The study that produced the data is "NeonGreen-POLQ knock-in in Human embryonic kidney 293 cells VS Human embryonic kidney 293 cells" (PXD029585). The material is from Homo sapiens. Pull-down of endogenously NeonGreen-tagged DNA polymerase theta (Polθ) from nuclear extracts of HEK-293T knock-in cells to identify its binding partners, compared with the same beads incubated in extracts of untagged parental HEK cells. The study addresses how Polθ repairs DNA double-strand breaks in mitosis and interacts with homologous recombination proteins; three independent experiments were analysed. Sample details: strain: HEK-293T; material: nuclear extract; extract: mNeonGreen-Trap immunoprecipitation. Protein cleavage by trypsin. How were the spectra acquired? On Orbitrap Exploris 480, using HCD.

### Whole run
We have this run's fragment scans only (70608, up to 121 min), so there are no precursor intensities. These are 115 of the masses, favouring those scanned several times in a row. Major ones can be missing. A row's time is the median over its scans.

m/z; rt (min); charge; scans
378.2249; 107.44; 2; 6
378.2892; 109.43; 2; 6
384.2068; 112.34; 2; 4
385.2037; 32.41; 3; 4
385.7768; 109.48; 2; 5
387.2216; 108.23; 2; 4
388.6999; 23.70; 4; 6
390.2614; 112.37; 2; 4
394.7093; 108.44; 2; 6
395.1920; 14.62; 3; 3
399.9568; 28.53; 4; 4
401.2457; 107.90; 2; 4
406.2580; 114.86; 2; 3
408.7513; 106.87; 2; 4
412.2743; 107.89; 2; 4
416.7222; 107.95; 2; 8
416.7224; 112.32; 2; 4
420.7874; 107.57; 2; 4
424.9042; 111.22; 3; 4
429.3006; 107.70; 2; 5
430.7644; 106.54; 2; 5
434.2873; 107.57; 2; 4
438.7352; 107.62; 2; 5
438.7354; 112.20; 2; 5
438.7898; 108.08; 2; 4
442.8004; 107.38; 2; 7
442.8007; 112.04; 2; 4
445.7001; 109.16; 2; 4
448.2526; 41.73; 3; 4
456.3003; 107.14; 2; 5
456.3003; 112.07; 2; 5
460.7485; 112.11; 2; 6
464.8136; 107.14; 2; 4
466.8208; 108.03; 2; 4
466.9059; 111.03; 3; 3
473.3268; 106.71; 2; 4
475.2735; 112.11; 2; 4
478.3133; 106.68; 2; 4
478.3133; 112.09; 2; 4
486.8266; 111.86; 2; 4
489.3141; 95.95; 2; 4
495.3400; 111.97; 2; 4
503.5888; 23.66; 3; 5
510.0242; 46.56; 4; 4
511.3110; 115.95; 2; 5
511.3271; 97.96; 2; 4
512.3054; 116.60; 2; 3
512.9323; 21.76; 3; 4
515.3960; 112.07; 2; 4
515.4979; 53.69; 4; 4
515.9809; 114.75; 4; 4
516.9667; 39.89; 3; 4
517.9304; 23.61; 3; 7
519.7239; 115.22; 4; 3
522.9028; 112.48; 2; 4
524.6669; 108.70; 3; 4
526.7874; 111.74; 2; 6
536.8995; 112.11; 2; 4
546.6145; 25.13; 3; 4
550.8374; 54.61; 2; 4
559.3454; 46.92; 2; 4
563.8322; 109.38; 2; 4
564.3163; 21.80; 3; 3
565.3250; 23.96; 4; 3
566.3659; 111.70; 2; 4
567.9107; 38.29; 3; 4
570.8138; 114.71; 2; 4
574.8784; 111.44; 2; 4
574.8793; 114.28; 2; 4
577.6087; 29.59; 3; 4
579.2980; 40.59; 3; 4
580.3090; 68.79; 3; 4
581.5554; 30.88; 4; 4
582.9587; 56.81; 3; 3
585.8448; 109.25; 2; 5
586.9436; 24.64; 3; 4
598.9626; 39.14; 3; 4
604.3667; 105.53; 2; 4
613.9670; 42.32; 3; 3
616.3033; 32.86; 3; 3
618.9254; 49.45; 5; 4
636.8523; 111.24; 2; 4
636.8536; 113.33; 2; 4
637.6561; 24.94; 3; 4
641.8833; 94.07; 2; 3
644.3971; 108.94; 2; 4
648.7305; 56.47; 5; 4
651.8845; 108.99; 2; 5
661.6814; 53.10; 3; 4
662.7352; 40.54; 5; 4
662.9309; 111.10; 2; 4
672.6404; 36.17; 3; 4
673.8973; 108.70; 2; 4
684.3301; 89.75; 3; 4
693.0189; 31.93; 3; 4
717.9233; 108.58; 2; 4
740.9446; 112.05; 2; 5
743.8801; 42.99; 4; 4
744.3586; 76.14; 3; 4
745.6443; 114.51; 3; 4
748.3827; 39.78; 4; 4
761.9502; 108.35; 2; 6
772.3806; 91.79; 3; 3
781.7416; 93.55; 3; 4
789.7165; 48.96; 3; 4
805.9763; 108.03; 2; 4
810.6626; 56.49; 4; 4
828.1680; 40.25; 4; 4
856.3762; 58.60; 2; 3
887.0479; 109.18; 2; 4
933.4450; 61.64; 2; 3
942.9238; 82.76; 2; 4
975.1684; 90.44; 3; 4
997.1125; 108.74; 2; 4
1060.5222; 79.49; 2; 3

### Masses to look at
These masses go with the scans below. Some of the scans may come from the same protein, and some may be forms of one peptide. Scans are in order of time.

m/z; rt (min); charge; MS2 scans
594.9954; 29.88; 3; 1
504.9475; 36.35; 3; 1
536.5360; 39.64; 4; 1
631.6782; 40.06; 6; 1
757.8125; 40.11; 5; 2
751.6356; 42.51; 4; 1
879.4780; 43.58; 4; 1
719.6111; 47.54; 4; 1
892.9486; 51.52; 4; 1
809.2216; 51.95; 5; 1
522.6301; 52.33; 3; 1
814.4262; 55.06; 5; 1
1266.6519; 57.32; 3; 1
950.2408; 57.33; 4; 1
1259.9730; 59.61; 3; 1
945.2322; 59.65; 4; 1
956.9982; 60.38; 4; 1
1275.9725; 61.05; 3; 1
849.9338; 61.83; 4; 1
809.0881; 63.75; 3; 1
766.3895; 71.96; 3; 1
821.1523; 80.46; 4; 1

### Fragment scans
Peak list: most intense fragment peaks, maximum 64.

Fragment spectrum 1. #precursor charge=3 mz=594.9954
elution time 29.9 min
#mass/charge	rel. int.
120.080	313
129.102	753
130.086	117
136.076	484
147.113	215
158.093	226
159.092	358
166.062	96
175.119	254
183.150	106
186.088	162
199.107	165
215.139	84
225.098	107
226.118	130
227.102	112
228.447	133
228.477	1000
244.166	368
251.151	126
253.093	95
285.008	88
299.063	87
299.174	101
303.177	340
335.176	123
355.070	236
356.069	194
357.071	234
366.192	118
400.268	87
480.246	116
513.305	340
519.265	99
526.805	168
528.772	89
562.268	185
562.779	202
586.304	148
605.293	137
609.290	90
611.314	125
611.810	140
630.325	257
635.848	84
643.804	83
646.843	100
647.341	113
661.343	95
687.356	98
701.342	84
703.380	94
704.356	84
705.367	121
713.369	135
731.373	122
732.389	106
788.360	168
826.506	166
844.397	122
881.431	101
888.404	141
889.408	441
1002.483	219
Best match: NRSSGKTPETLVPTAPK (probable)
From: Mediator of DNA damage checkpoint protein 1 (MDC1, Q14676)
Peak assignments: 147.113: y1; 244.166: y2; 513.305: y5; 826.506: y8; 526.805: y10++; 630.325: b6; 731.373: b7; 366.192: b7++; 586.304: b11++; 635.848: b12++; 129.102: y1-H2O; 130.086: y1-NH3; 713.369: b7-H2O; 703.380: a7

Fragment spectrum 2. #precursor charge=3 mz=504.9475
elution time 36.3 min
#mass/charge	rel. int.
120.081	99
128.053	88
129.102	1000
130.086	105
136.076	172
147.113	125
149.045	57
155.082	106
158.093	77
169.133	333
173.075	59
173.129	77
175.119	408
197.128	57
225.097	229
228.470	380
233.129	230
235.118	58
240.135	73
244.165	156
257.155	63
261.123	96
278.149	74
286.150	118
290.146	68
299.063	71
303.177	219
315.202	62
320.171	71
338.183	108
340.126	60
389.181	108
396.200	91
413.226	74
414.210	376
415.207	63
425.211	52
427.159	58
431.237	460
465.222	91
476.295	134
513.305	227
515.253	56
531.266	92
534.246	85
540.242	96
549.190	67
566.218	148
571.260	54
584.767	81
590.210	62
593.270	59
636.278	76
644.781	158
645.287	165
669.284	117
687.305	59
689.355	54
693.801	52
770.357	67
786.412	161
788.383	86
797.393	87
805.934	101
Against scan 1, the neutral mass is about 270.14 Da lighter. The peaks in common include scan 1's y1, y2 and y5.
Best match: SSGKTPETLVPTAPK (probable)
From: Mediator of DNA damage checkpoint protein 1 (MDC1, Q14676)
Peak assignments: 147.113: y1; 244.165: y2; 315.202: y3; 513.305: y5; 257.155: y5++; 788.383: b8; 129.102: y1-H2O; 130.086: y1-NH3; 770.357: b8-H2O

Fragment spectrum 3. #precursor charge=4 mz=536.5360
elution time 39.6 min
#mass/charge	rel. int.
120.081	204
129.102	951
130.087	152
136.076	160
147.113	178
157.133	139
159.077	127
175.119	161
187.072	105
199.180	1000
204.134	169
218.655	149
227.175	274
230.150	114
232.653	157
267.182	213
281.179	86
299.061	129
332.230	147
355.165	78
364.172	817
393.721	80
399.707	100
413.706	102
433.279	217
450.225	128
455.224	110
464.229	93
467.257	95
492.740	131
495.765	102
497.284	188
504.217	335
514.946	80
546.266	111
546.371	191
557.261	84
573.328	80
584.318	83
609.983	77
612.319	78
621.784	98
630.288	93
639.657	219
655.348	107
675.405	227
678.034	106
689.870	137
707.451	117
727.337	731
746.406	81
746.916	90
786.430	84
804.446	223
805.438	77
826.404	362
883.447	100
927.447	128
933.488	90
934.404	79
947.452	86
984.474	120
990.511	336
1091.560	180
Best match: LLPERQTDVTGEEELTKGK (secure)
From: Mediator of DNA damage checkpoint protein 1 (MDC1, Q14676)
Peak assignments: 147.113: y1; 204.134: y2; 332.230: y3; 433.279: y4; 675.405: y6; 804.446: y7; 933.488: y8; 990.511: y9; 495.765: y9++; 1091.560: y10; 639.657: y17+++; 227.175: b2; 129.102: y1-H2O; 130.087: y1-NH3; 786.430: y7-H2O; 393.721: y7-H2O++; 199.180: a2; 727.337: int. PERQTD

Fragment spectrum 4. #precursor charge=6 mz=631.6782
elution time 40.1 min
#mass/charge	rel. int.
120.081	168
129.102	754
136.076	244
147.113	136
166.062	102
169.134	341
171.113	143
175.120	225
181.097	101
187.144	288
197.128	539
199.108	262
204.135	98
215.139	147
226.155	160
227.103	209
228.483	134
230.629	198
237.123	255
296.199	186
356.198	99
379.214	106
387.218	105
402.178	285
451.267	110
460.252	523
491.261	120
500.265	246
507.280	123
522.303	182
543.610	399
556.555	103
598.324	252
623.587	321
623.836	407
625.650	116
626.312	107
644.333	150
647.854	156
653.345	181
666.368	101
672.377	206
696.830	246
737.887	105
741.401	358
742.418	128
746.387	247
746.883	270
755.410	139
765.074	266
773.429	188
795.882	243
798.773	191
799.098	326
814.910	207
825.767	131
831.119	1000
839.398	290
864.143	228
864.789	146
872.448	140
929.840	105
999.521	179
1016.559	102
Best match: NRSSVKTPEPVVPTAPELRPSTSTDRPVTPKPTSR (probable)
From: Mediator of DNA damage checkpoint protein 1 (MDC1, Q14676)
Peak assignments: 175.120: y1; 460.252: y4; 230.629: y4++; 741.401: y20+++; 765.074: y21+++; 798.773: y22+++; 831.119: y23+++; 864.143: y24+++; 672.377: b6; 773.429: b7; 387.218: b7++; 999.521: b9; 500.265: b9++; 598.324: b11++; 647.854: b12++; 755.410: b7-H2O; 491.261: b9-H2O++; 296.199: int. PVV

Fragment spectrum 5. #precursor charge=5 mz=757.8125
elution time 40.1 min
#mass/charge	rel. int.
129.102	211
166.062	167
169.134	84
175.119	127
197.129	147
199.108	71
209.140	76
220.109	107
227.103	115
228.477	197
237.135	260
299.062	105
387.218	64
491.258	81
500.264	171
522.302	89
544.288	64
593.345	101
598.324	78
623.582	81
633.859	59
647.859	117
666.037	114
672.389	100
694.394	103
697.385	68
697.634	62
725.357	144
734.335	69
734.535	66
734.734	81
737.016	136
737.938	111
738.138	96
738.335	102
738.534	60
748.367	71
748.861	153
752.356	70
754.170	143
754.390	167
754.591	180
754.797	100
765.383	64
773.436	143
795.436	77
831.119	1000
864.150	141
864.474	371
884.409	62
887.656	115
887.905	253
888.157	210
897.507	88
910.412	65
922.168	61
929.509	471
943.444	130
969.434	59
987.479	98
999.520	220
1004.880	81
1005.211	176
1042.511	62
The same neutral mass as scan 4, at another charge and at about the same time. Recurring here: scan 4's b7++, b9, b9++, b11++, b12++, y1, y23+++ and y24+++.
Best match: NRSSVKTPEPVVPTAPELRPSTSTDRPVTPKPTSR (uncertain)
From: Mediator of DNA damage checkpoint protein 1 (MDC1, Q14676), if the peptide is right
Peak assignments: 175.119: y1; 666.037: y18+++; 831.119: y23+++; 864.150: y24+++; 929.509: y26+++; 1004.880: y28+++; 544.288: b5; 672.389: b6; 773.436: b7; 387.218: b7++; 999.520: b9; 500.264: b9++; 598.324: b11++; 647.859: b12++; 491.258: b9-H2O++; 593.345: int. PELRP; 1005.211: y28+++ 13C

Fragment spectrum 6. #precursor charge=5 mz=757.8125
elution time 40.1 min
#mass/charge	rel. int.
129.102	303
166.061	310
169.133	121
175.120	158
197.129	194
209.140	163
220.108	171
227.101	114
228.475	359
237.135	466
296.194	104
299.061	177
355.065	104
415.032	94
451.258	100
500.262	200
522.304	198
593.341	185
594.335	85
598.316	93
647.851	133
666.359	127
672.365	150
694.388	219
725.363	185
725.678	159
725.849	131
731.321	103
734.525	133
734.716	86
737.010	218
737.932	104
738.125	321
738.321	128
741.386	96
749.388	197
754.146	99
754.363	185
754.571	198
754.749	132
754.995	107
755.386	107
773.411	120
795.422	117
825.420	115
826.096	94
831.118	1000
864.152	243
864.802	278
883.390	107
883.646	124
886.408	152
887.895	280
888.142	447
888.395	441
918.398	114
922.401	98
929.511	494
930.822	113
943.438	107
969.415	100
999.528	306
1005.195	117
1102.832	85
Same neutral mass as scan 4, in a different charge state and at about the same time. Recurring here: scan 4's b7, b9, b9++, b11++, b12++, y1, y23+++ and y24+++.
Best match: NRSSVKTPEPVVPTAPELRPSTSTDRPVTPKPTSR (uncertain)
From: Mediator of DNA damage checkpoint protein 1 (MDC1, Q14676), if the peptide is right
Peak assignments: 175.120: y1; 831.118: y23+++; 864.152: y24+++; 929.511: y26+++; 773.411: b7; 999.528: b9; 500.262: b9++; 598.316: b11++; 647.851: b12++; 593.341: int. PELRP

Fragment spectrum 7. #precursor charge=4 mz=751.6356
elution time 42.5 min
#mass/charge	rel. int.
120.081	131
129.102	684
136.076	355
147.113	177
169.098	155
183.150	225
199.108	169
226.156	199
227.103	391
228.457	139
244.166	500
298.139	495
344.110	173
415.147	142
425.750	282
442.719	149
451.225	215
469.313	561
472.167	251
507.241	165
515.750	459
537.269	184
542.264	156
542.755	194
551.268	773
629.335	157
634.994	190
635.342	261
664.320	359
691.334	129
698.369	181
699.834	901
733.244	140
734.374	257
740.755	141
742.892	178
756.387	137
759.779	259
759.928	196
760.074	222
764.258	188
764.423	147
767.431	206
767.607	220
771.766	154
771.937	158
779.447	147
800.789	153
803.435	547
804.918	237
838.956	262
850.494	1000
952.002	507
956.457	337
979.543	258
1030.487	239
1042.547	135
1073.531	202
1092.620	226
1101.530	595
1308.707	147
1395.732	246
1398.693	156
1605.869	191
Best match: KTRQDGSQEAPEAPLSSELEPFHPKPK (secure)
From: Mediator of DNA damage checkpoint protein 1 (MDC1, Q14676)
Peak assignments: 147.113: y1; 244.166: y2; 469.313: y4; 850.494: y7; 425.750: y7++; 979.543: y8; 1092.620: y9; 1308.707: y11; 1395.732: y12; 698.369: y12++; 1605.869: y14; 803.435: y14++; 838.956: y15++; 952.002: y17++; 634.994: y17+++; 629.335: b5; 451.225: b8++; 1030.487: b9; 515.750: b9++; 1101.530: b10; 551.268: b10++; 664.320: b12++; 699.834: b13++; 956.457: b18++; 129.102: y1-H2O; 226.156: y2-H2O; 442.719: b8-NH3++; 507.241: b9-NH3++; 542.264: b10-H2O++; 542.755: b10-NH3++; 1073.531: a10; 169.098: int. AP; 199.108: int. PE-CO; 227.103: int. PE; 298.139: int. EAP; 120.081: imm. F

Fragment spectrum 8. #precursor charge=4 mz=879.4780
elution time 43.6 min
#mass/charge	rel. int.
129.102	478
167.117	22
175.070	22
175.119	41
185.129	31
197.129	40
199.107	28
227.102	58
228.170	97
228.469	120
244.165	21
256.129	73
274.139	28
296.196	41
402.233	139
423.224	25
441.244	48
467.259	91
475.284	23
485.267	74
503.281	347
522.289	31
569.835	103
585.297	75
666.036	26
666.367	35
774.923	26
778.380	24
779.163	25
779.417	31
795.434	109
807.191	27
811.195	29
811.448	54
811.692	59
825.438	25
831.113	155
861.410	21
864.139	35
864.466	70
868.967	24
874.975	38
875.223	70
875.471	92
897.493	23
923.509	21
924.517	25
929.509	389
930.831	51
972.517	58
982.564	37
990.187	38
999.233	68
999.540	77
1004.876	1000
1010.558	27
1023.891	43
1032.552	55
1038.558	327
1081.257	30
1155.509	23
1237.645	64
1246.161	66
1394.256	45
Against scan 4, the neutral mass is about 270.14 Da lighter. Shared peaks include that scan's y1, y23+++ and y24+++. Shifted by that mass: that scan's b6 to 402.233 (b4 here), b7 to 503.281 (b5 here).
Best match: SSVKTPEPVVPTAPELRPSTSTDRPVTPKPTSR (probable)
From: Mediator of DNA damage checkpoint protein 1 (MDC1, Q14676)
Peak assignments: 175.119: y1; 982.564: y9; 569.835: y10++; 666.036: y18+++; 1246.161: y23++; 831.113: y23+++; 864.139: y24+++; 929.509: y26+++; 972.517: y27+++; 1004.876: y28+++; 1038.558: y29+++; 1081.257: y30+++; 811.195: y30++++; 175.070: b2; 274.139: b3; 402.233: b4; 503.281: b5; 1237.645: y23-NH3++; 256.129: b3-H2O; 485.267: b5-H2O; 475.284: a5; 874.975: parent-H2O++++; 875.223: parent-NH3++++; 197.129: int. PV; 199.107: int. TP; 227.102: int. PE; 228.170: int. VK; 296.196: int. PVV; 423.224: int. PEPV; 522.289: int. PEPVV; 666.367: y18+++ 13C; 811.448: y30++++ 13C; 811.692: y30++++ 13C2; 864.466: y24+++ 13C; 875.471: parent-NH3++++ 13C

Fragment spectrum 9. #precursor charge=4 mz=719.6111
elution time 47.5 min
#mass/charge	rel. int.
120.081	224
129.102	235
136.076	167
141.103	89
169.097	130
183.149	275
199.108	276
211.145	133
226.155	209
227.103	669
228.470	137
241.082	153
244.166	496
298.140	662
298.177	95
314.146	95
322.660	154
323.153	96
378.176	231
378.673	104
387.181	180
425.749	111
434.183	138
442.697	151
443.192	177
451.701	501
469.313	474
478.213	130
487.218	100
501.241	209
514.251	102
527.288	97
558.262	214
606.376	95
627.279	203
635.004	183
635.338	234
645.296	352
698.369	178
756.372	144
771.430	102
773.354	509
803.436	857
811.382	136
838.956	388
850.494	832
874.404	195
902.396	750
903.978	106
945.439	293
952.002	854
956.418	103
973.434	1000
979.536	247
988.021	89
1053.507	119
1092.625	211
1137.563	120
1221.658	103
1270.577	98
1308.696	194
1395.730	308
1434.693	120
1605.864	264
Relative to scan 7, this peptide measures about 128.10 Da lighter. The peaks in common include that scan's y11, y12, y12++, y14, y14++, y15++, y17++ and y17+++. Shifted by that mass, divided by the ion's charge: that scan's b5 to 501.241 (b4 here), b8++ to 387.181 (b7++ here), b9 to 902.396 (b8 here), b9++ to 451.701 (b8++ here), b10 to 973.434 (b9 here).
Best match: TRQDGSQEAPEAPLSSELEPFHPKPK (secure)
From: Mediator of DNA damage checkpoint protein 1 (MDC1, Q14676)
Peak assignments: 244.166: y2; 469.313: y4; 606.376: y5; 850.494: y7; 425.749: y7++; 979.536: y8; 1092.625: y9; 1221.658: y10; 1308.696: y11; 1395.730: y12; 698.369: y12++; 1605.864: y14; 803.436: y14++; 838.956: y15++; 952.002: y17++; 635.004: y17+++; 501.241: b4; 558.262: b5; 645.296: b6; 323.153: b6++; 773.354: b7; 387.181: b7++; 902.396: b8; 451.701: b8++; 973.434: b9; 487.218: b9++; 1270.577: b12; 129.102: y1-H2O; 226.155: y2-H2O; 627.279: b6-H2O; 314.146: b6-H2O++; 378.176: b7-H2O++; 442.697: b8-H2O++; 443.192: b8-NH3++; 478.213: b9-H2O++; 874.404: a8; 945.439: a9; 141.103: int. AP-CO; 169.097: int. AP; 183.149: int. PL-CO; 199.108: int. PE-CO; 211.145: int. PL; 227.103: int. PE; 298.140: int. EAP; 298.177: int. PLS; 514.251: int. PLSSE; 120.081: imm. F; 635.338: y17+++ 13C

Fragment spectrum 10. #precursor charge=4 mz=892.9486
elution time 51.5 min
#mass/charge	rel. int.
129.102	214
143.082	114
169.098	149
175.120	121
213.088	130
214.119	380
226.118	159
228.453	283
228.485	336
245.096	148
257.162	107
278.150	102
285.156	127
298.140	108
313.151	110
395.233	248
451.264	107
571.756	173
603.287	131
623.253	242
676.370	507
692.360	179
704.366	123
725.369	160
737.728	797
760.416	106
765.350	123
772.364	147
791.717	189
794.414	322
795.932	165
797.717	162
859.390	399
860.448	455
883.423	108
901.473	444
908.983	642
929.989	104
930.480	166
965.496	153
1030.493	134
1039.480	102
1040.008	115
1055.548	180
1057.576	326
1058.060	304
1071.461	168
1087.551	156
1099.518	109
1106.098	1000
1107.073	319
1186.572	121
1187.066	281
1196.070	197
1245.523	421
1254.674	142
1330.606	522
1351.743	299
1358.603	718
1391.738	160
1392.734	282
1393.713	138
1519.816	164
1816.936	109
Best match: VSRGDQESPDACLPPTVPEAPAPPQKPLNSQSQK (probable)
From: Mediator of DNA damage checkpoint protein 1 (MDC1, Q14676)
Peak assignments: 901.473: y8; 1254.674: y11; 1351.743: y12; 676.370: y12++; 1519.816: y14; 760.416: y14++; 795.932: y15++; 860.448: y16++; 1816.936: y17; 908.983: y17++; 1057.576: y20++; 1106.098: y21++; 737.728: y21+++; 772.364: b7; 859.390: b8; 1071.461: b10; 571.756: b11++; 1245.523: b12; 623.253: b12++; 1358.603: b13; 129.102: y1-H2O; 257.162: y2-H2O; 169.098: b2-H2O; 313.151: b6-H2O++; 1330.606: a13; 213.088: int. PD; 226.118: int. PQ; 298.140: int. PEA; 451.264: int. PPQK

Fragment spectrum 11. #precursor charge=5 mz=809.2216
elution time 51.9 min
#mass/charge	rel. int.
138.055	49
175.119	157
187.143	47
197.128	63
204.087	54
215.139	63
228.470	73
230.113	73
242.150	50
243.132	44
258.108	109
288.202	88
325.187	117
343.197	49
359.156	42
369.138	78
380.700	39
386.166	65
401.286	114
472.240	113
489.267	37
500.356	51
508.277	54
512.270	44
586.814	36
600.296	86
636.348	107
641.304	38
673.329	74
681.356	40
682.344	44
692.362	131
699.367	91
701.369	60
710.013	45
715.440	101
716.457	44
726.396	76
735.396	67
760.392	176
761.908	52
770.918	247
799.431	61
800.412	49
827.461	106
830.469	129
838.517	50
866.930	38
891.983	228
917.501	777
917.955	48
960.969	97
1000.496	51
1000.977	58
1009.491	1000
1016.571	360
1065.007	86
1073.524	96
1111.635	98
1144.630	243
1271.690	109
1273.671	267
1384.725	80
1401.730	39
Best match: SRSSVKTPETVVPTALELQPSTSTDRPVTSEPTSQATR picked at isotope +1 (probable)
From: Mediator of DNA damage checkpoint protein 1 (MDC1, Q14676)
Peak assignments: 175.119: y1; 760.392: y7; 380.700: y7++; 866.930: y16++; 960.969: y18++; 1009.491: y19++; 673.329: y19+++; 1073.524: y20++; 586.814: b11++; 1271.690: b12; 636.348: b12++; 735.396: b14++; 770.918: b15++; 827.461: b16++; 891.983: b17++; 799.431: b23+++; 1384.725: b26++; 1000.496: y19-H2O++; 1000.977: y19-NH3++; 1065.007: y20-NH3++; 726.396: b14-H2O++; 761.908: b15-H2O++; 197.128: int. VP; 215.139: int. LE-CO; 242.150: int. LQ; 243.132: int. LE; 512.270: int. PTALE

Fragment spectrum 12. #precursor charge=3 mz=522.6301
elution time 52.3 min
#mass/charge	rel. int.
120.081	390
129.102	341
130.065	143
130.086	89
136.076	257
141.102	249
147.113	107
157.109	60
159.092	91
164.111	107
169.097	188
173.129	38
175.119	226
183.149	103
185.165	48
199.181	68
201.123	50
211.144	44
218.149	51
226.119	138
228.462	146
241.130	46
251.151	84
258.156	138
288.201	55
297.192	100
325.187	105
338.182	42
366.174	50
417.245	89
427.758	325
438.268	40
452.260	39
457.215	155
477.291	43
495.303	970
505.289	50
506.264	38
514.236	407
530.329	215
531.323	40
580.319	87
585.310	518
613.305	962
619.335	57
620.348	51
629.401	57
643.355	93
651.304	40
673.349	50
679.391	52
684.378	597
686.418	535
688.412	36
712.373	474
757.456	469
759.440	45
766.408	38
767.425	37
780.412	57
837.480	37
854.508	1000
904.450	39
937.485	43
Best match: RGAGN(+0.98)GVVPAGVILER (probable)
From: Mediator of DNA damage checkpoint protein 1 (MDC1, Q14676)
Peak assignments: 175.119: y1; 417.245: y3; 530.329: y4; 629.401: y5; 686.418: y6; 757.456: y7; 854.508: y8; 427.758: y8++; 477.291: y9++; 457.215: b5; 514.236: b6; 613.305: b7; 712.373: b8; 937.485: b11; 157.109: y1-H2O; 837.480: y8-NH3; 585.310: a7; 684.378: a8; 141.102: int. PA-CO; 169.097: int. PA; 226.119: int. PAG; 325.187: int. VPAG; 438.268: int. PAGVI

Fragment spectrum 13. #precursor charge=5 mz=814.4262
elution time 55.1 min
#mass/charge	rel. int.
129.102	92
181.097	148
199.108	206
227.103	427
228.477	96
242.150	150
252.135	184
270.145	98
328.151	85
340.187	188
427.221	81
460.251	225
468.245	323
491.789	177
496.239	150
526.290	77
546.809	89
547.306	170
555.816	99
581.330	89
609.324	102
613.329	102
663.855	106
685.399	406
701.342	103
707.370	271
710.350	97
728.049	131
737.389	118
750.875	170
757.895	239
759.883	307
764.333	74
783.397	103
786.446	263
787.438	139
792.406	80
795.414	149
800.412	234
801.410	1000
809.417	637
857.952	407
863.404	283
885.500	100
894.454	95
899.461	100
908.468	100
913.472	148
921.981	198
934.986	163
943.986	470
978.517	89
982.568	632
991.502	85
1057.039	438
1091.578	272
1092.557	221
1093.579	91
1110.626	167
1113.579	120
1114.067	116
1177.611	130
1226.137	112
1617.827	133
Best match: SRTNMSSVKTPETVVPTAPELQISTSTDQPVTPKPTSR (secure)
From: Mediator of DNA damage checkpoint protein 1 (MDC1, Q14676)
Peak assignments: 460.251: y4; 685.399: y6; 786.446: y7; 982.568: y9; 491.789: y9++; 1110.626: y10; 555.816: y10++; 613.329: y11++; 663.855: y12++; 707.370: y13++; 757.895: y14++; 801.410: y15++; 921.981: y17++; 978.517: y18++; 1091.578: y20++; 728.049: y20+++; 1226.137: y23++; 764.333: b7; 863.404: b8; 991.502: b9; 710.350: b13++; 759.883: b14++; 1617.827: b15; 809.417: b15++; 908.468: b17++; 943.986: b18++; 1057.039: b20++; 1113.579: b21++; 1177.611: b22++; 546.809: y10-H2O++; 547.306: y10-NH3++; 792.406: y15-H2O++; 913.472: y17-NH3++; 701.342: b13-H2O++; 750.875: b14-H2O++; 800.412: b15-H2O++; 899.461: b17-H2O++; 934.986: b18-H2O++; 181.097: int. TP-H2O; 199.108: int. TP; 227.103: int. PE; 242.150: int. LQ; 252.135: int. PTA-H2O; 270.145: int. PTA; 328.151: int. TPE; 340.187: int. PEL; 427.221: int. PETV; 468.245: int. PELQ; 496.239: int. PTAPE; 526.290: int. PETVV; 581.330: int. PELQI; 609.324: int. PTAPEL

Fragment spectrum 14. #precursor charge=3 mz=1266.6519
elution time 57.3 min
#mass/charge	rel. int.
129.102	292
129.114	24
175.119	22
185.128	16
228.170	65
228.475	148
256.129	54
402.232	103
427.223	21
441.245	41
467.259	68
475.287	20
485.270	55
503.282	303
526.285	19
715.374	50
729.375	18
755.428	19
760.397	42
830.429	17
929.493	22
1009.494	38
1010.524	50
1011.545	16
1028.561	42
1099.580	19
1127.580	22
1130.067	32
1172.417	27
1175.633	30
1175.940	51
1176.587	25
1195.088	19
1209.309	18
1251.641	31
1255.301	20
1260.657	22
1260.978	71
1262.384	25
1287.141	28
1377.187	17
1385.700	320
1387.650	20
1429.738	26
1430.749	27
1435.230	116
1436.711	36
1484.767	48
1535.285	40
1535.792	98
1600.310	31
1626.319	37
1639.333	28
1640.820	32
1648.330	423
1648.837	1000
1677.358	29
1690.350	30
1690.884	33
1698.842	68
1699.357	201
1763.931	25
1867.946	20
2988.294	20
Best match: SSVKTPETVVPTALELQPSTSTDRPVTSEPTSQATR (probable)
From: Mediator of DNA damage checkpoint protein 1 (MDC1, Q14676)
Peak assignments: 175.119: y1; 760.397: y7; 1176.587: y11; 1429.738: y13; 715.374: y13++; 1009.494: y19++; 1130.067: y21++; 1385.700: y26++; 1435.230: y27++; 1484.767: y28++; 1535.285: y29++; 1648.330: y31++; 1698.842: y32++; 402.232: b4; 503.282: b5; 729.375: b7; 830.429: b8; 929.493: b9; 1028.561: b10; 1127.580: b22++; 1377.187: y26-NH3++; 1639.333: y31-H2O++; 1690.350: y32-NH3++; 256.129: b3-H2O; 485.270: b5-H2O; 1011.545: b10-NH3; 1763.931: b17-NH3; 475.287: a5; 1260.657: parent-H2O+++; 1260.978: parent-NH3+++; 185.128: int. AL; 228.170: int. VK; 526.285: int. PETVV; 129.114: imm. R; 1430.749: y13 13C; 1535.792: y29++ 13C; 1648.837: y31++ 13C; 1699.357: y32++ 13C

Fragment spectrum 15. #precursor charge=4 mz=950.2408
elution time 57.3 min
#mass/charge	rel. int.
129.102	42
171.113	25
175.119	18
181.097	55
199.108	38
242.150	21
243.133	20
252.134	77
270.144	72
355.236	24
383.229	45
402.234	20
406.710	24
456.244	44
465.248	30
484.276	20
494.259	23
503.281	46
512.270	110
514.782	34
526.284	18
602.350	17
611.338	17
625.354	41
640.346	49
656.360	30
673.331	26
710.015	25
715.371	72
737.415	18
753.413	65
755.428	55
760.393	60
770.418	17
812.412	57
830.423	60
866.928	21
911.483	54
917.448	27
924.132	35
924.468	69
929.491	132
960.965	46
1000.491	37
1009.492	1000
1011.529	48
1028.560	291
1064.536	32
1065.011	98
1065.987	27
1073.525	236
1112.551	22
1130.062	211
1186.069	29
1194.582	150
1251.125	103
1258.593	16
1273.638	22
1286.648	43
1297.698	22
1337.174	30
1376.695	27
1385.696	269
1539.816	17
The same neutral mass as scan 14, at another charge and at about the same time. The peaks in common include that scan's b9, b10, y1, y7, y13++, y19++, y21++ and y26++.
Best match: SSVKTPETVVPTALELQPSTSTDRPVTSEPTSQATR (secure)
From: Mediator of DNA damage checkpoint protein 1 (MDC1, Q14676)
Peak assignments: 175.119: y1; 760.393: y7; 1273.638: y12; 715.371: y13++; 866.928: y16++; 917.448: y17++; 960.965: y18++; 1009.492: y19++; 673.331: y19+++; 1073.525: y20++; 1130.062: y21++; 1194.582: y22++; 1251.125: y23++; 1286.648: y24++; 1337.174: y25++; 1385.696: y26++; 924.132: y26+++; 402.234: b4; 503.281: b5; 830.423: b8; 929.491: b9; 465.248: b9++; 1028.560: b10; 514.782: b10++; 1297.698: b13; 1539.816: b15; 770.418: b15++; 1000.491: y19-H2O++; 1065.011: y20-NH3++; 1186.069: y22-NH3++; 1376.695: y26-H2O++; 812.412: b8-H2O; 406.710: b8-H2O++; 911.483: b9-H2O; 456.244: b9-H2O++; 1011.529: b10-NH3; 640.346: b13-H2O++; 171.113: int. TP-CO; 181.097: int. TP-H2O; 199.108: int. TP; 242.150: int. LQ; 243.133: int. LE; 252.134: int. PTA-H2O; 270.144: int. PTA; 383.229: int. PTAL; 484.276: int. LELQ; 512.270: int. PTALE; 526.284: int. PETVV; 625.354: int. PTALEL; 924.468: y26+++ 13C

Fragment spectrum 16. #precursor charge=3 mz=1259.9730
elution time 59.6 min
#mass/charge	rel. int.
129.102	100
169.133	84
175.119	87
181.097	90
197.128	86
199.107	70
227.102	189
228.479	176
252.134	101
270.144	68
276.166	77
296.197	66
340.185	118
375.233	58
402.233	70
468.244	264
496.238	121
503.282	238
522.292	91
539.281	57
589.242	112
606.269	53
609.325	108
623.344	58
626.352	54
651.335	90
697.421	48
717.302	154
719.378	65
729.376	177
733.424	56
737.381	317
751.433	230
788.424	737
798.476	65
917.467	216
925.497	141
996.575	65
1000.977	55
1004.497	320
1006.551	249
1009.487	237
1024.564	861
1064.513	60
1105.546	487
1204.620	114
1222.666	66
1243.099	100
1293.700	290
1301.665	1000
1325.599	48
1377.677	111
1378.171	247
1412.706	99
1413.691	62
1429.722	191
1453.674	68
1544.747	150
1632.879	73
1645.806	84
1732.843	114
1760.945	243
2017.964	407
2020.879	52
Best match: SSVKTPEPVVPTAPELQPSTSTDQPVTSEPTSQVTR (secure)
From: Mediator of DNA damage checkpoint protein 1 (MDC1, Q14676)
Peak assignments: 175.119: y1; 276.166: y2; 375.233: y3; 788.424: y7; 917.467: y8; 1004.497: y9; 1105.546: y10; 1204.620: y11; 1301.665: y12; 651.335: y12++; 1429.722: y13; 1544.747: y14; 1645.806: y15; 1732.843: y16; 2017.964: y19; 1009.487: y19++; 1243.099: y23++; 1377.677: y26++; 402.233: b4; 503.282: b5; 729.376: b7; 925.497: b9; 1024.564: b10; 1222.666: b12; 1293.700: b13; 1632.879: b16; 1760.945: b17; 1412.706: y13-NH3; 1000.977: y19-NH3++; 1064.513: y20-H2O++; 1006.551: b10-H2O; 996.575: a10; 169.133: int. PV-CO; 181.097: int. TP-H2O; 197.128: int. PV; 199.107: int. TP; 227.102: int. PE; 252.134: int. PTA-H2O; 270.144: int. PTA; 296.197: int. PVV; 340.185: int. PEL; 468.244: int. PELQ; 496.238: int. PTAPE; 522.292: int. PEPVV; 589.242: int. PSTSTD; 609.325: int. PTAPEL; 1378.171: y26++ 13C

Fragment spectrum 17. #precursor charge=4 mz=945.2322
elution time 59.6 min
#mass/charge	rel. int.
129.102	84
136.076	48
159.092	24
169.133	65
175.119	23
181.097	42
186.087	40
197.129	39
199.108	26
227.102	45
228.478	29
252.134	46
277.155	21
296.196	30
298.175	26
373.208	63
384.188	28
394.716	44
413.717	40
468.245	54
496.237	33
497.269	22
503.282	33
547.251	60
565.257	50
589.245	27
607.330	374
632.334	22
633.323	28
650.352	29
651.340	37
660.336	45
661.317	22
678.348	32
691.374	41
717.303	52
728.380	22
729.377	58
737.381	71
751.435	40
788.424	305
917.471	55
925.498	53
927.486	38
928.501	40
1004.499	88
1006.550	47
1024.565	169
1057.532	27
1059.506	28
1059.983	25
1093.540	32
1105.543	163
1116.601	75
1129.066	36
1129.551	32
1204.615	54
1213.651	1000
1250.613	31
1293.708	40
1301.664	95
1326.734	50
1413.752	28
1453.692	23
Same neutral mass as scan 16, in a different charge state and at about the same time. The peaks in common include that scan's y1, y7, y8, y9, y10, y11, y12 and y12++.
Best match: SSVKTPEPVVPTAPELQPSTSTDQPVTSEPTSQVTR (probable)
From: Mediator of DNA damage checkpoint protein 1 (MDC1, Q14676)
Peak assignments: 175.119: y1; 691.374: y6; 788.424: y7; 394.716: y7++; 917.471: y8; 1004.499: y9; 1105.543: y10; 1204.615: y11; 1301.664: y12; 651.340: y12++; 503.282: b5; 729.377: b7; 413.717: b8++; 925.498: b9; 1024.565: b10; 1293.708: b13; 1006.550: b10-H2O; 296.196: int. PVV; 298.175: int. VPT; 468.245: int. PELQ; 496.237: int. PTAPE; 589.245: int. PSTSTD
Another precursor seems to contribute: IYSNSLPPSAAVAASSSLR, 2+, precursor 946.00. Ions: 277.155: b2; 565.257: b5; 678.348: b6; 1116.601: y12; 1213.651: y13; 1326.734: y14

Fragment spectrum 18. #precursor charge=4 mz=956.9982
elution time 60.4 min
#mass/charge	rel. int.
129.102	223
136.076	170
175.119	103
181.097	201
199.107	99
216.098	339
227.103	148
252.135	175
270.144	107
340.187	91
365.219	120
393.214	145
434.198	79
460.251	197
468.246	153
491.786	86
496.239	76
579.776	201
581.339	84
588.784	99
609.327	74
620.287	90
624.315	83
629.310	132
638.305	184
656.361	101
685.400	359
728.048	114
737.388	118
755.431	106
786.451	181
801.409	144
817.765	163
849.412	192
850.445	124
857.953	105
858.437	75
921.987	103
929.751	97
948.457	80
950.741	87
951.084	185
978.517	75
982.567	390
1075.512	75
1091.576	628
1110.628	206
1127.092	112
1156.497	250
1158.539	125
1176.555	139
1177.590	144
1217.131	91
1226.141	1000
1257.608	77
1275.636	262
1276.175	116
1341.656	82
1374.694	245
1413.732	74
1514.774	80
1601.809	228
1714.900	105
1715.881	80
Against scan 13, this peptide measures about 243.13 Da lighter. Shared peaks include that scan's y9++, y10, y15++, y17++, y18++, y20++, y20+++ and y23++. Shifted by that mass, divided by the ion's charge: scan 13's b13++ to 588.784 (b11++ here), b15 to 1374.694 (b13 here).
Best match: TNMSSVKTPETVVPTAPELQISTSTDQPVTPKPTSR (secure)
From: Mediator of DNA damage checkpoint protein 1 (MDC1, Q14676)
Peak assignments: 175.119: y1; 460.251: y4; 685.400: y6; 786.451: y7; 982.567: y9; 491.786: y9++; 1110.628: y10; 1413.732: y13; 1514.774: y14; 1601.809: y15; 801.409: y15++; 1714.900: y16; 857.953: y16++; 921.987: y17++; 978.517: y18++; 1091.576: y20++; 728.048: y20+++; 1127.092: y21++; 1226.141: y23++; 817.765: y23+++; 216.098: b2; 849.412: b8; 1075.512: b10; 1176.555: b11; 588.784: b11++; 1275.636: b12; 1374.694: b13; 1217.131: y23-H2O++; 1158.539: b11-H2O; 579.776: b11-H2O++; 1257.608: b12-H2O; 629.310: b12-H2O++; 181.097: int. TP-H2O; 199.107: int. TP; 227.103: int. PE; 252.135: int. PTA-H2O; 270.144: int. PTA; 340.187: int. PEL; 468.246: int. PELQ; 496.239: int. PTAPE; 609.327: int. PTAPEL

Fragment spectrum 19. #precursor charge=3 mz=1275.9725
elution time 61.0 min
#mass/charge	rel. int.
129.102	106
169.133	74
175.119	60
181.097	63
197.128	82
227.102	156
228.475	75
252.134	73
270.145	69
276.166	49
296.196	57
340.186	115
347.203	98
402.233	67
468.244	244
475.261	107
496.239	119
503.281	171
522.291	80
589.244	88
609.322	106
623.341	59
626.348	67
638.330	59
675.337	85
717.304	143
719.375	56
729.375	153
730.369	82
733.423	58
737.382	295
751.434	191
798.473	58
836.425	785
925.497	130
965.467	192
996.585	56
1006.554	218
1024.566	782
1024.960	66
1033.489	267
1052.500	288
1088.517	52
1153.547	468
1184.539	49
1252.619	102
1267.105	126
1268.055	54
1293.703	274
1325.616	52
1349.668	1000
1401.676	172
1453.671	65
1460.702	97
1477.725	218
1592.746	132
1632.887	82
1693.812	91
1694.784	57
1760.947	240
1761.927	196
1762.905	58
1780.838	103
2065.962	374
Best match: SSVKTPEPVVPTAPELQPSTSTDQPVTSEPTYQATR (secure)
From: Mediator of DNA damage checkpoint protein 1 (MDC1, Q14676)
Peak assignments: 175.119: y1; 276.166: y2; 347.203: y3; 475.261: y4; 638.330: y5; 836.425: y7; 965.467: y8; 1052.500: y9; 1153.547: y10; 1252.619: y11; 1349.668: y12; 675.337: y12++; 1477.725: y13; 1592.746: y14; 1693.812: y15; 1780.838: y16; 2065.962: y19; 1033.489: y19++; 1267.105: y23++; 1401.676: y26++; 402.233: b4; 503.281: b5; 729.375: b7; 925.497: b9; 1024.566: b10; 1293.703: b13; 1632.887: b16; 1760.947: b17; 1460.702: y13-NH3; 1088.517: y20-H2O++; 1006.554: b10-H2O; 169.133: int. PV-CO; 197.128: int. PV; 227.102: int. PE; 252.134: int. PTA-H2O; 270.145: int. PTA; 296.196: int. PVV; 340.186: int. PEL; 468.244: int. PELQ; 496.239: int. PTAPE; 522.291: int. PEPVV; 589.244: int. PSTSTD; 609.322: int. PTAPEL

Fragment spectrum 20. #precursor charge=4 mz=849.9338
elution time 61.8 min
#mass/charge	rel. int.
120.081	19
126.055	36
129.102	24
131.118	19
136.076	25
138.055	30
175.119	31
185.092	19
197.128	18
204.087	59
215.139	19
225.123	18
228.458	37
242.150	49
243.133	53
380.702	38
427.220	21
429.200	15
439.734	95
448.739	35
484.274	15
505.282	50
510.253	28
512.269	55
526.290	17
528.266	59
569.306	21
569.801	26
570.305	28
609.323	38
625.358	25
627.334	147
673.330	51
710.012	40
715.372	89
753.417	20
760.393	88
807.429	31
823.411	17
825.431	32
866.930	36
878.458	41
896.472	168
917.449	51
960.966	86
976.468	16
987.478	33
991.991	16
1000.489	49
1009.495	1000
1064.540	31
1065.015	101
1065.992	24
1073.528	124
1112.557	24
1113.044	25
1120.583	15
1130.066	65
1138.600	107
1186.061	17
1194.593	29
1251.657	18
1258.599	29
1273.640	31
Relative to scan 14, the neutral mass is about 401.23 Da lighter. Recurring here: scan 14's y1, y7, y13++, y19++ and y21++. Shifted by that mass: that scan's b8 to 429.200 (b4 here), b9 to 528.266 (b5 here), b10 to 627.334 (b6 here).
Best match: TPETVVPTALELQPSTSTDRPVTSEPTSQATR (secure)
From: Mediator of DNA damage checkpoint protein 1 (MDC1, Q14676)
Peak assignments: 175.119: y1; 760.393: y7; 380.702: y7++; 976.468: y9; 1273.640: y12; 715.372: y13++; 823.411: y15++; 866.930: y16++; 917.449: y17++; 960.966: y18++; 1009.495: y19++; 673.330: y19+++; 1073.528: y20++; 1130.066: y21++; 1194.593: y22++; 429.200: b4; 528.266: b5; 627.334: b6; 825.431: b8; 896.472: b9; 1138.600: b11; 1000.489: y19-H2O++; 1065.015: y20-NH3++; 1186.061: y22-NH3++; 510.253: b5-H2O; 609.323: b6-H2O; 807.429: b8-H2O; 878.458: b9-H2O; 1120.583: b11-H2O; 185.092: int. PS; 197.128: int. VP; 215.139: int. LE-CO; 225.123: int. LE-H2O; 242.150: int. LQ; 243.133: int. LE; 427.220: int. PETV; 484.274: int. LELQ; 512.269: int. PTALE; 526.290: int. PETVV; 625.358: int. PTALEL

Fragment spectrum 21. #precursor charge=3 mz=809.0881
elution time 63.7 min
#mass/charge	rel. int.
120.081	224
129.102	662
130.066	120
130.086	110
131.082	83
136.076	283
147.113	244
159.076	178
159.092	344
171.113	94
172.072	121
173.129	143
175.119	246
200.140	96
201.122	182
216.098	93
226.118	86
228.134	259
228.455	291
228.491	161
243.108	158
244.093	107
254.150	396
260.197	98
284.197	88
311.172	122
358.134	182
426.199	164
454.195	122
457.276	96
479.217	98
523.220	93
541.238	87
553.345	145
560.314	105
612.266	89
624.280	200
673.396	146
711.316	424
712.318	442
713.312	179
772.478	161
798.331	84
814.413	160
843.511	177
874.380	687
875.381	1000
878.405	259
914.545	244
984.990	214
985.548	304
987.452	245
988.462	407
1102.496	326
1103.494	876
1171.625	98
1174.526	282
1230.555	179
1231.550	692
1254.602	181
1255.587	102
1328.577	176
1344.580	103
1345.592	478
Best match: KSQLPAEGDAGAEWAAAVLKQER (probable)
From: Mediator of DNA damage checkpoint protein 1 (MDC1, Q14676)
Peak assignments: 175.119: y1; 560.314: y4; 673.396: y5; 772.478: y6; 843.511: y7; 914.545: y8; 984.990: y19++; 457.276: b4; 1254.602: b13; 712.318: b14-NH3++; 159.092: imm. W
Another precursor seems to contribute: ASLNGADIYSGCCTLK, 2+, precursor 808.38. Ions: 147.113: y1; 159.076: b2; 260.197: y2; 711.316: y7; 874.380: y8; 1102.496: y10; 1230.555: y12

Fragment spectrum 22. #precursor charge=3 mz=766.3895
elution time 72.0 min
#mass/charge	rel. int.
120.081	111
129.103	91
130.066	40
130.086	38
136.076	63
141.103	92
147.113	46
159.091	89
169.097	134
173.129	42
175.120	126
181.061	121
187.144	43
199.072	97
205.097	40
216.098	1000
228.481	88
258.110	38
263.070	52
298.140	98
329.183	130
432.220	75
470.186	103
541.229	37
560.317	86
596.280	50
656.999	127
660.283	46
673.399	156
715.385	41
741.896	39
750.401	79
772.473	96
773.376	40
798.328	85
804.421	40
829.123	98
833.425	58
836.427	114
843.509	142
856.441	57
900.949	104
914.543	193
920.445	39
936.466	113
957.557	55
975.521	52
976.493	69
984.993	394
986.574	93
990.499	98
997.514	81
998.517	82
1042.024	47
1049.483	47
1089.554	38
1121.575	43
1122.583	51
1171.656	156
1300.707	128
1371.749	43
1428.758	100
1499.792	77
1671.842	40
Against scan 21, this peptide measures about 128.10 Da lighter. The peaks in common include that scan's y1, y4, y5, y6, y7, y8 and y19++. Moved by the same mass: that scan's b4 to 329.183 (b3 here).
Best match: SQLPAEGDAGAEWAAAVLKQER (secure)
From: Mediator of DNA damage checkpoint protein 1 (MDC1, Q14676)
Peak assignments: 175.120: y1; 432.220: y3; 560.317: y4; 673.399: y5; 772.473: y6; 843.509: y7; 914.543: y8; 1171.656: y10; 1300.707: y11; 1371.749: y12; 1428.758: y13; 1499.792: y14; 750.401: y14++; 1671.842: y16; 836.427: y16++; 900.949: y17++; 936.466: y18++; 984.993: y19++; 656.999: y19+++; 216.098: b2; 329.183: b3; 997.514: b20++; 741.896: y14-NH3++; 976.493: y19-NH3++; 199.072: b2-NH3; 141.103: int. PA-CO; 169.097: int. PA; 258.110: int. QE; 298.140: int. PAE; 470.186: int. PAEGD; 541.229: int. PAEGDA; 159.091: imm. W

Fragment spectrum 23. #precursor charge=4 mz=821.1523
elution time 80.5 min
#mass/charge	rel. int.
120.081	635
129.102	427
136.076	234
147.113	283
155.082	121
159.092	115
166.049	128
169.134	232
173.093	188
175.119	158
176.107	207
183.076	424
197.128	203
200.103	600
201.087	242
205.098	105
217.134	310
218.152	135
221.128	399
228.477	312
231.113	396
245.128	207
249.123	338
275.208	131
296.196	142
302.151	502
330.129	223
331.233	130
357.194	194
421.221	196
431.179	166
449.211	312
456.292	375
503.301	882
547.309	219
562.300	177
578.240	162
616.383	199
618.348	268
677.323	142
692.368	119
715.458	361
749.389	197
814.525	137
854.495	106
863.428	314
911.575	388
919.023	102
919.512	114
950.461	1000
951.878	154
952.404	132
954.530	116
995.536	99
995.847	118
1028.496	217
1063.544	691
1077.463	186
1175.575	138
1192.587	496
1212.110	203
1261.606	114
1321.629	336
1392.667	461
Best match: AQPFGFIDS(+79.97)DTDAEEERIPATPVVIPMKK (favoured) or AQPFGFIDSDT(+79.97)DAEEERIPATPVVIPMKK (outside chance)
From: Mediator of DNA damage checkpoint protein 1 (MDC1, Q14676)
Peak assignments, assuming the first: 147.113: y1; 275.208: y2; 503.301: y4; 616.383: y5; 715.458: y6; 814.525: y7; 911.575: y8; 456.292: y8++; 854.495: y15++; 919.023: y16++; 954.530: y17++; 200.103: b2; 129.102: y1-H2O; 1212.110: y22-H3PO4++; 183.076: b2-NH3; 296.196: int. PVV; 302.151: int. PFG; 330.129: int. AEE; 357.194: int. PMK; 562.300: int. PFGFI; 120.081: imm. F

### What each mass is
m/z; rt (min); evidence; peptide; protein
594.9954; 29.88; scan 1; NRSSGKTPETLVPTAPK; MDC1
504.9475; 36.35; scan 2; SSGKTPETLVPTAPK; MDC1
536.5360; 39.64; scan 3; LLPERQTDVTGEEELTKGK; MDC1
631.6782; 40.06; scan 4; NRSSVKTPEPVVPTAPELRPSTSTDRPVTPKPTSR; MDC1
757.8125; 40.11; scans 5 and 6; NRSSVKTPEPVVPTAPELRPSTSTDRPVTPKPTSR (uncertain); MDC1, if the peptide is right
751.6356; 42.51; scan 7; KTRQDGSQEAPEAPLSSELEPFHPKPK; MDC1
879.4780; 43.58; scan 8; SSVKTPEPVVPTAPELRPSTSTDRPVTPKPTSR; MDC1
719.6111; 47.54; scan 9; TRQDGSQEAPEAPLSSELEPFHPKPK; MDC1
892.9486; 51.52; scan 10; VSRGDQESPDACLPPTVPEAPAPPQKPLNSQSQK; MDC1
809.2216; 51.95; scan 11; SRSSVKTPETVVPTALELQPSTSTDRPVTSEPTSQATR picked at isotope +1; MDC1
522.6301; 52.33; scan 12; RGAGN(+0.98)GVVPAGVILER; MDC1
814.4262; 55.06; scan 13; SRTNMSSVKTPETVVPTAPELQISTSTDQPVTPKPTSR; MDC1
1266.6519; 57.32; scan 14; SSVKTPETVVPTALELQPSTSTDRPVTSEPTSQATR; MDC1
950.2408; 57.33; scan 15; SSVKTPETVVPTALELQPSTSTDRPVTSEPTSQATR; MDC1
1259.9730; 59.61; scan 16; SSVKTPEPVVPTAPELQPSTSTDQPVTSEPTSQVTR; MDC1
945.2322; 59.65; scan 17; SSVKTPEPVVPTAPELQPSTSTDQPVTSEPTSQVTR; MDC1
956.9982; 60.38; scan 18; TNMSSVKTPETVVPTAPELQISTSTDQPVTPKPTSR; MDC1
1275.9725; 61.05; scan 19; SSVKTPEPVVPTAPELQPSTSTDQPVTSEPTYQATR; MDC1
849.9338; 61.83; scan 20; TPETVVPTALELQPSTSTDRPVTSEPTSQATR; MDC1
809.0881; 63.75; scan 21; KSQLPAEGDAGAEWAAAVLKQER; MDC1
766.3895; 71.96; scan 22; SQLPAEGDAGAEWAAAVLKQER; MDC1
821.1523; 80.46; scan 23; AQPFGFIDS(+79.97)DTDAEEERIPATPVVIPMKK (site uncertain); MDC1

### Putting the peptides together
- Scans 1, 2, 3, 4, 7, 8, 9, 10, 11, 12, 13, 14, 15, 16, 17, 18, 19, 20, 21, 22 and 23: 19 peptides of Mediator of DNA damage checkpoint protein 1 (MDC1, Q14676). These scans cover residues 276-291, 321-349, 597-619, 838-856, 1026-1059, 1080-1106, 1153-1188, 1192-1229, 1235-1270, 1274-1308, 1312-1349 and 1397-1413 of its 2089 residues. Scans 5 and 6 may belong here too.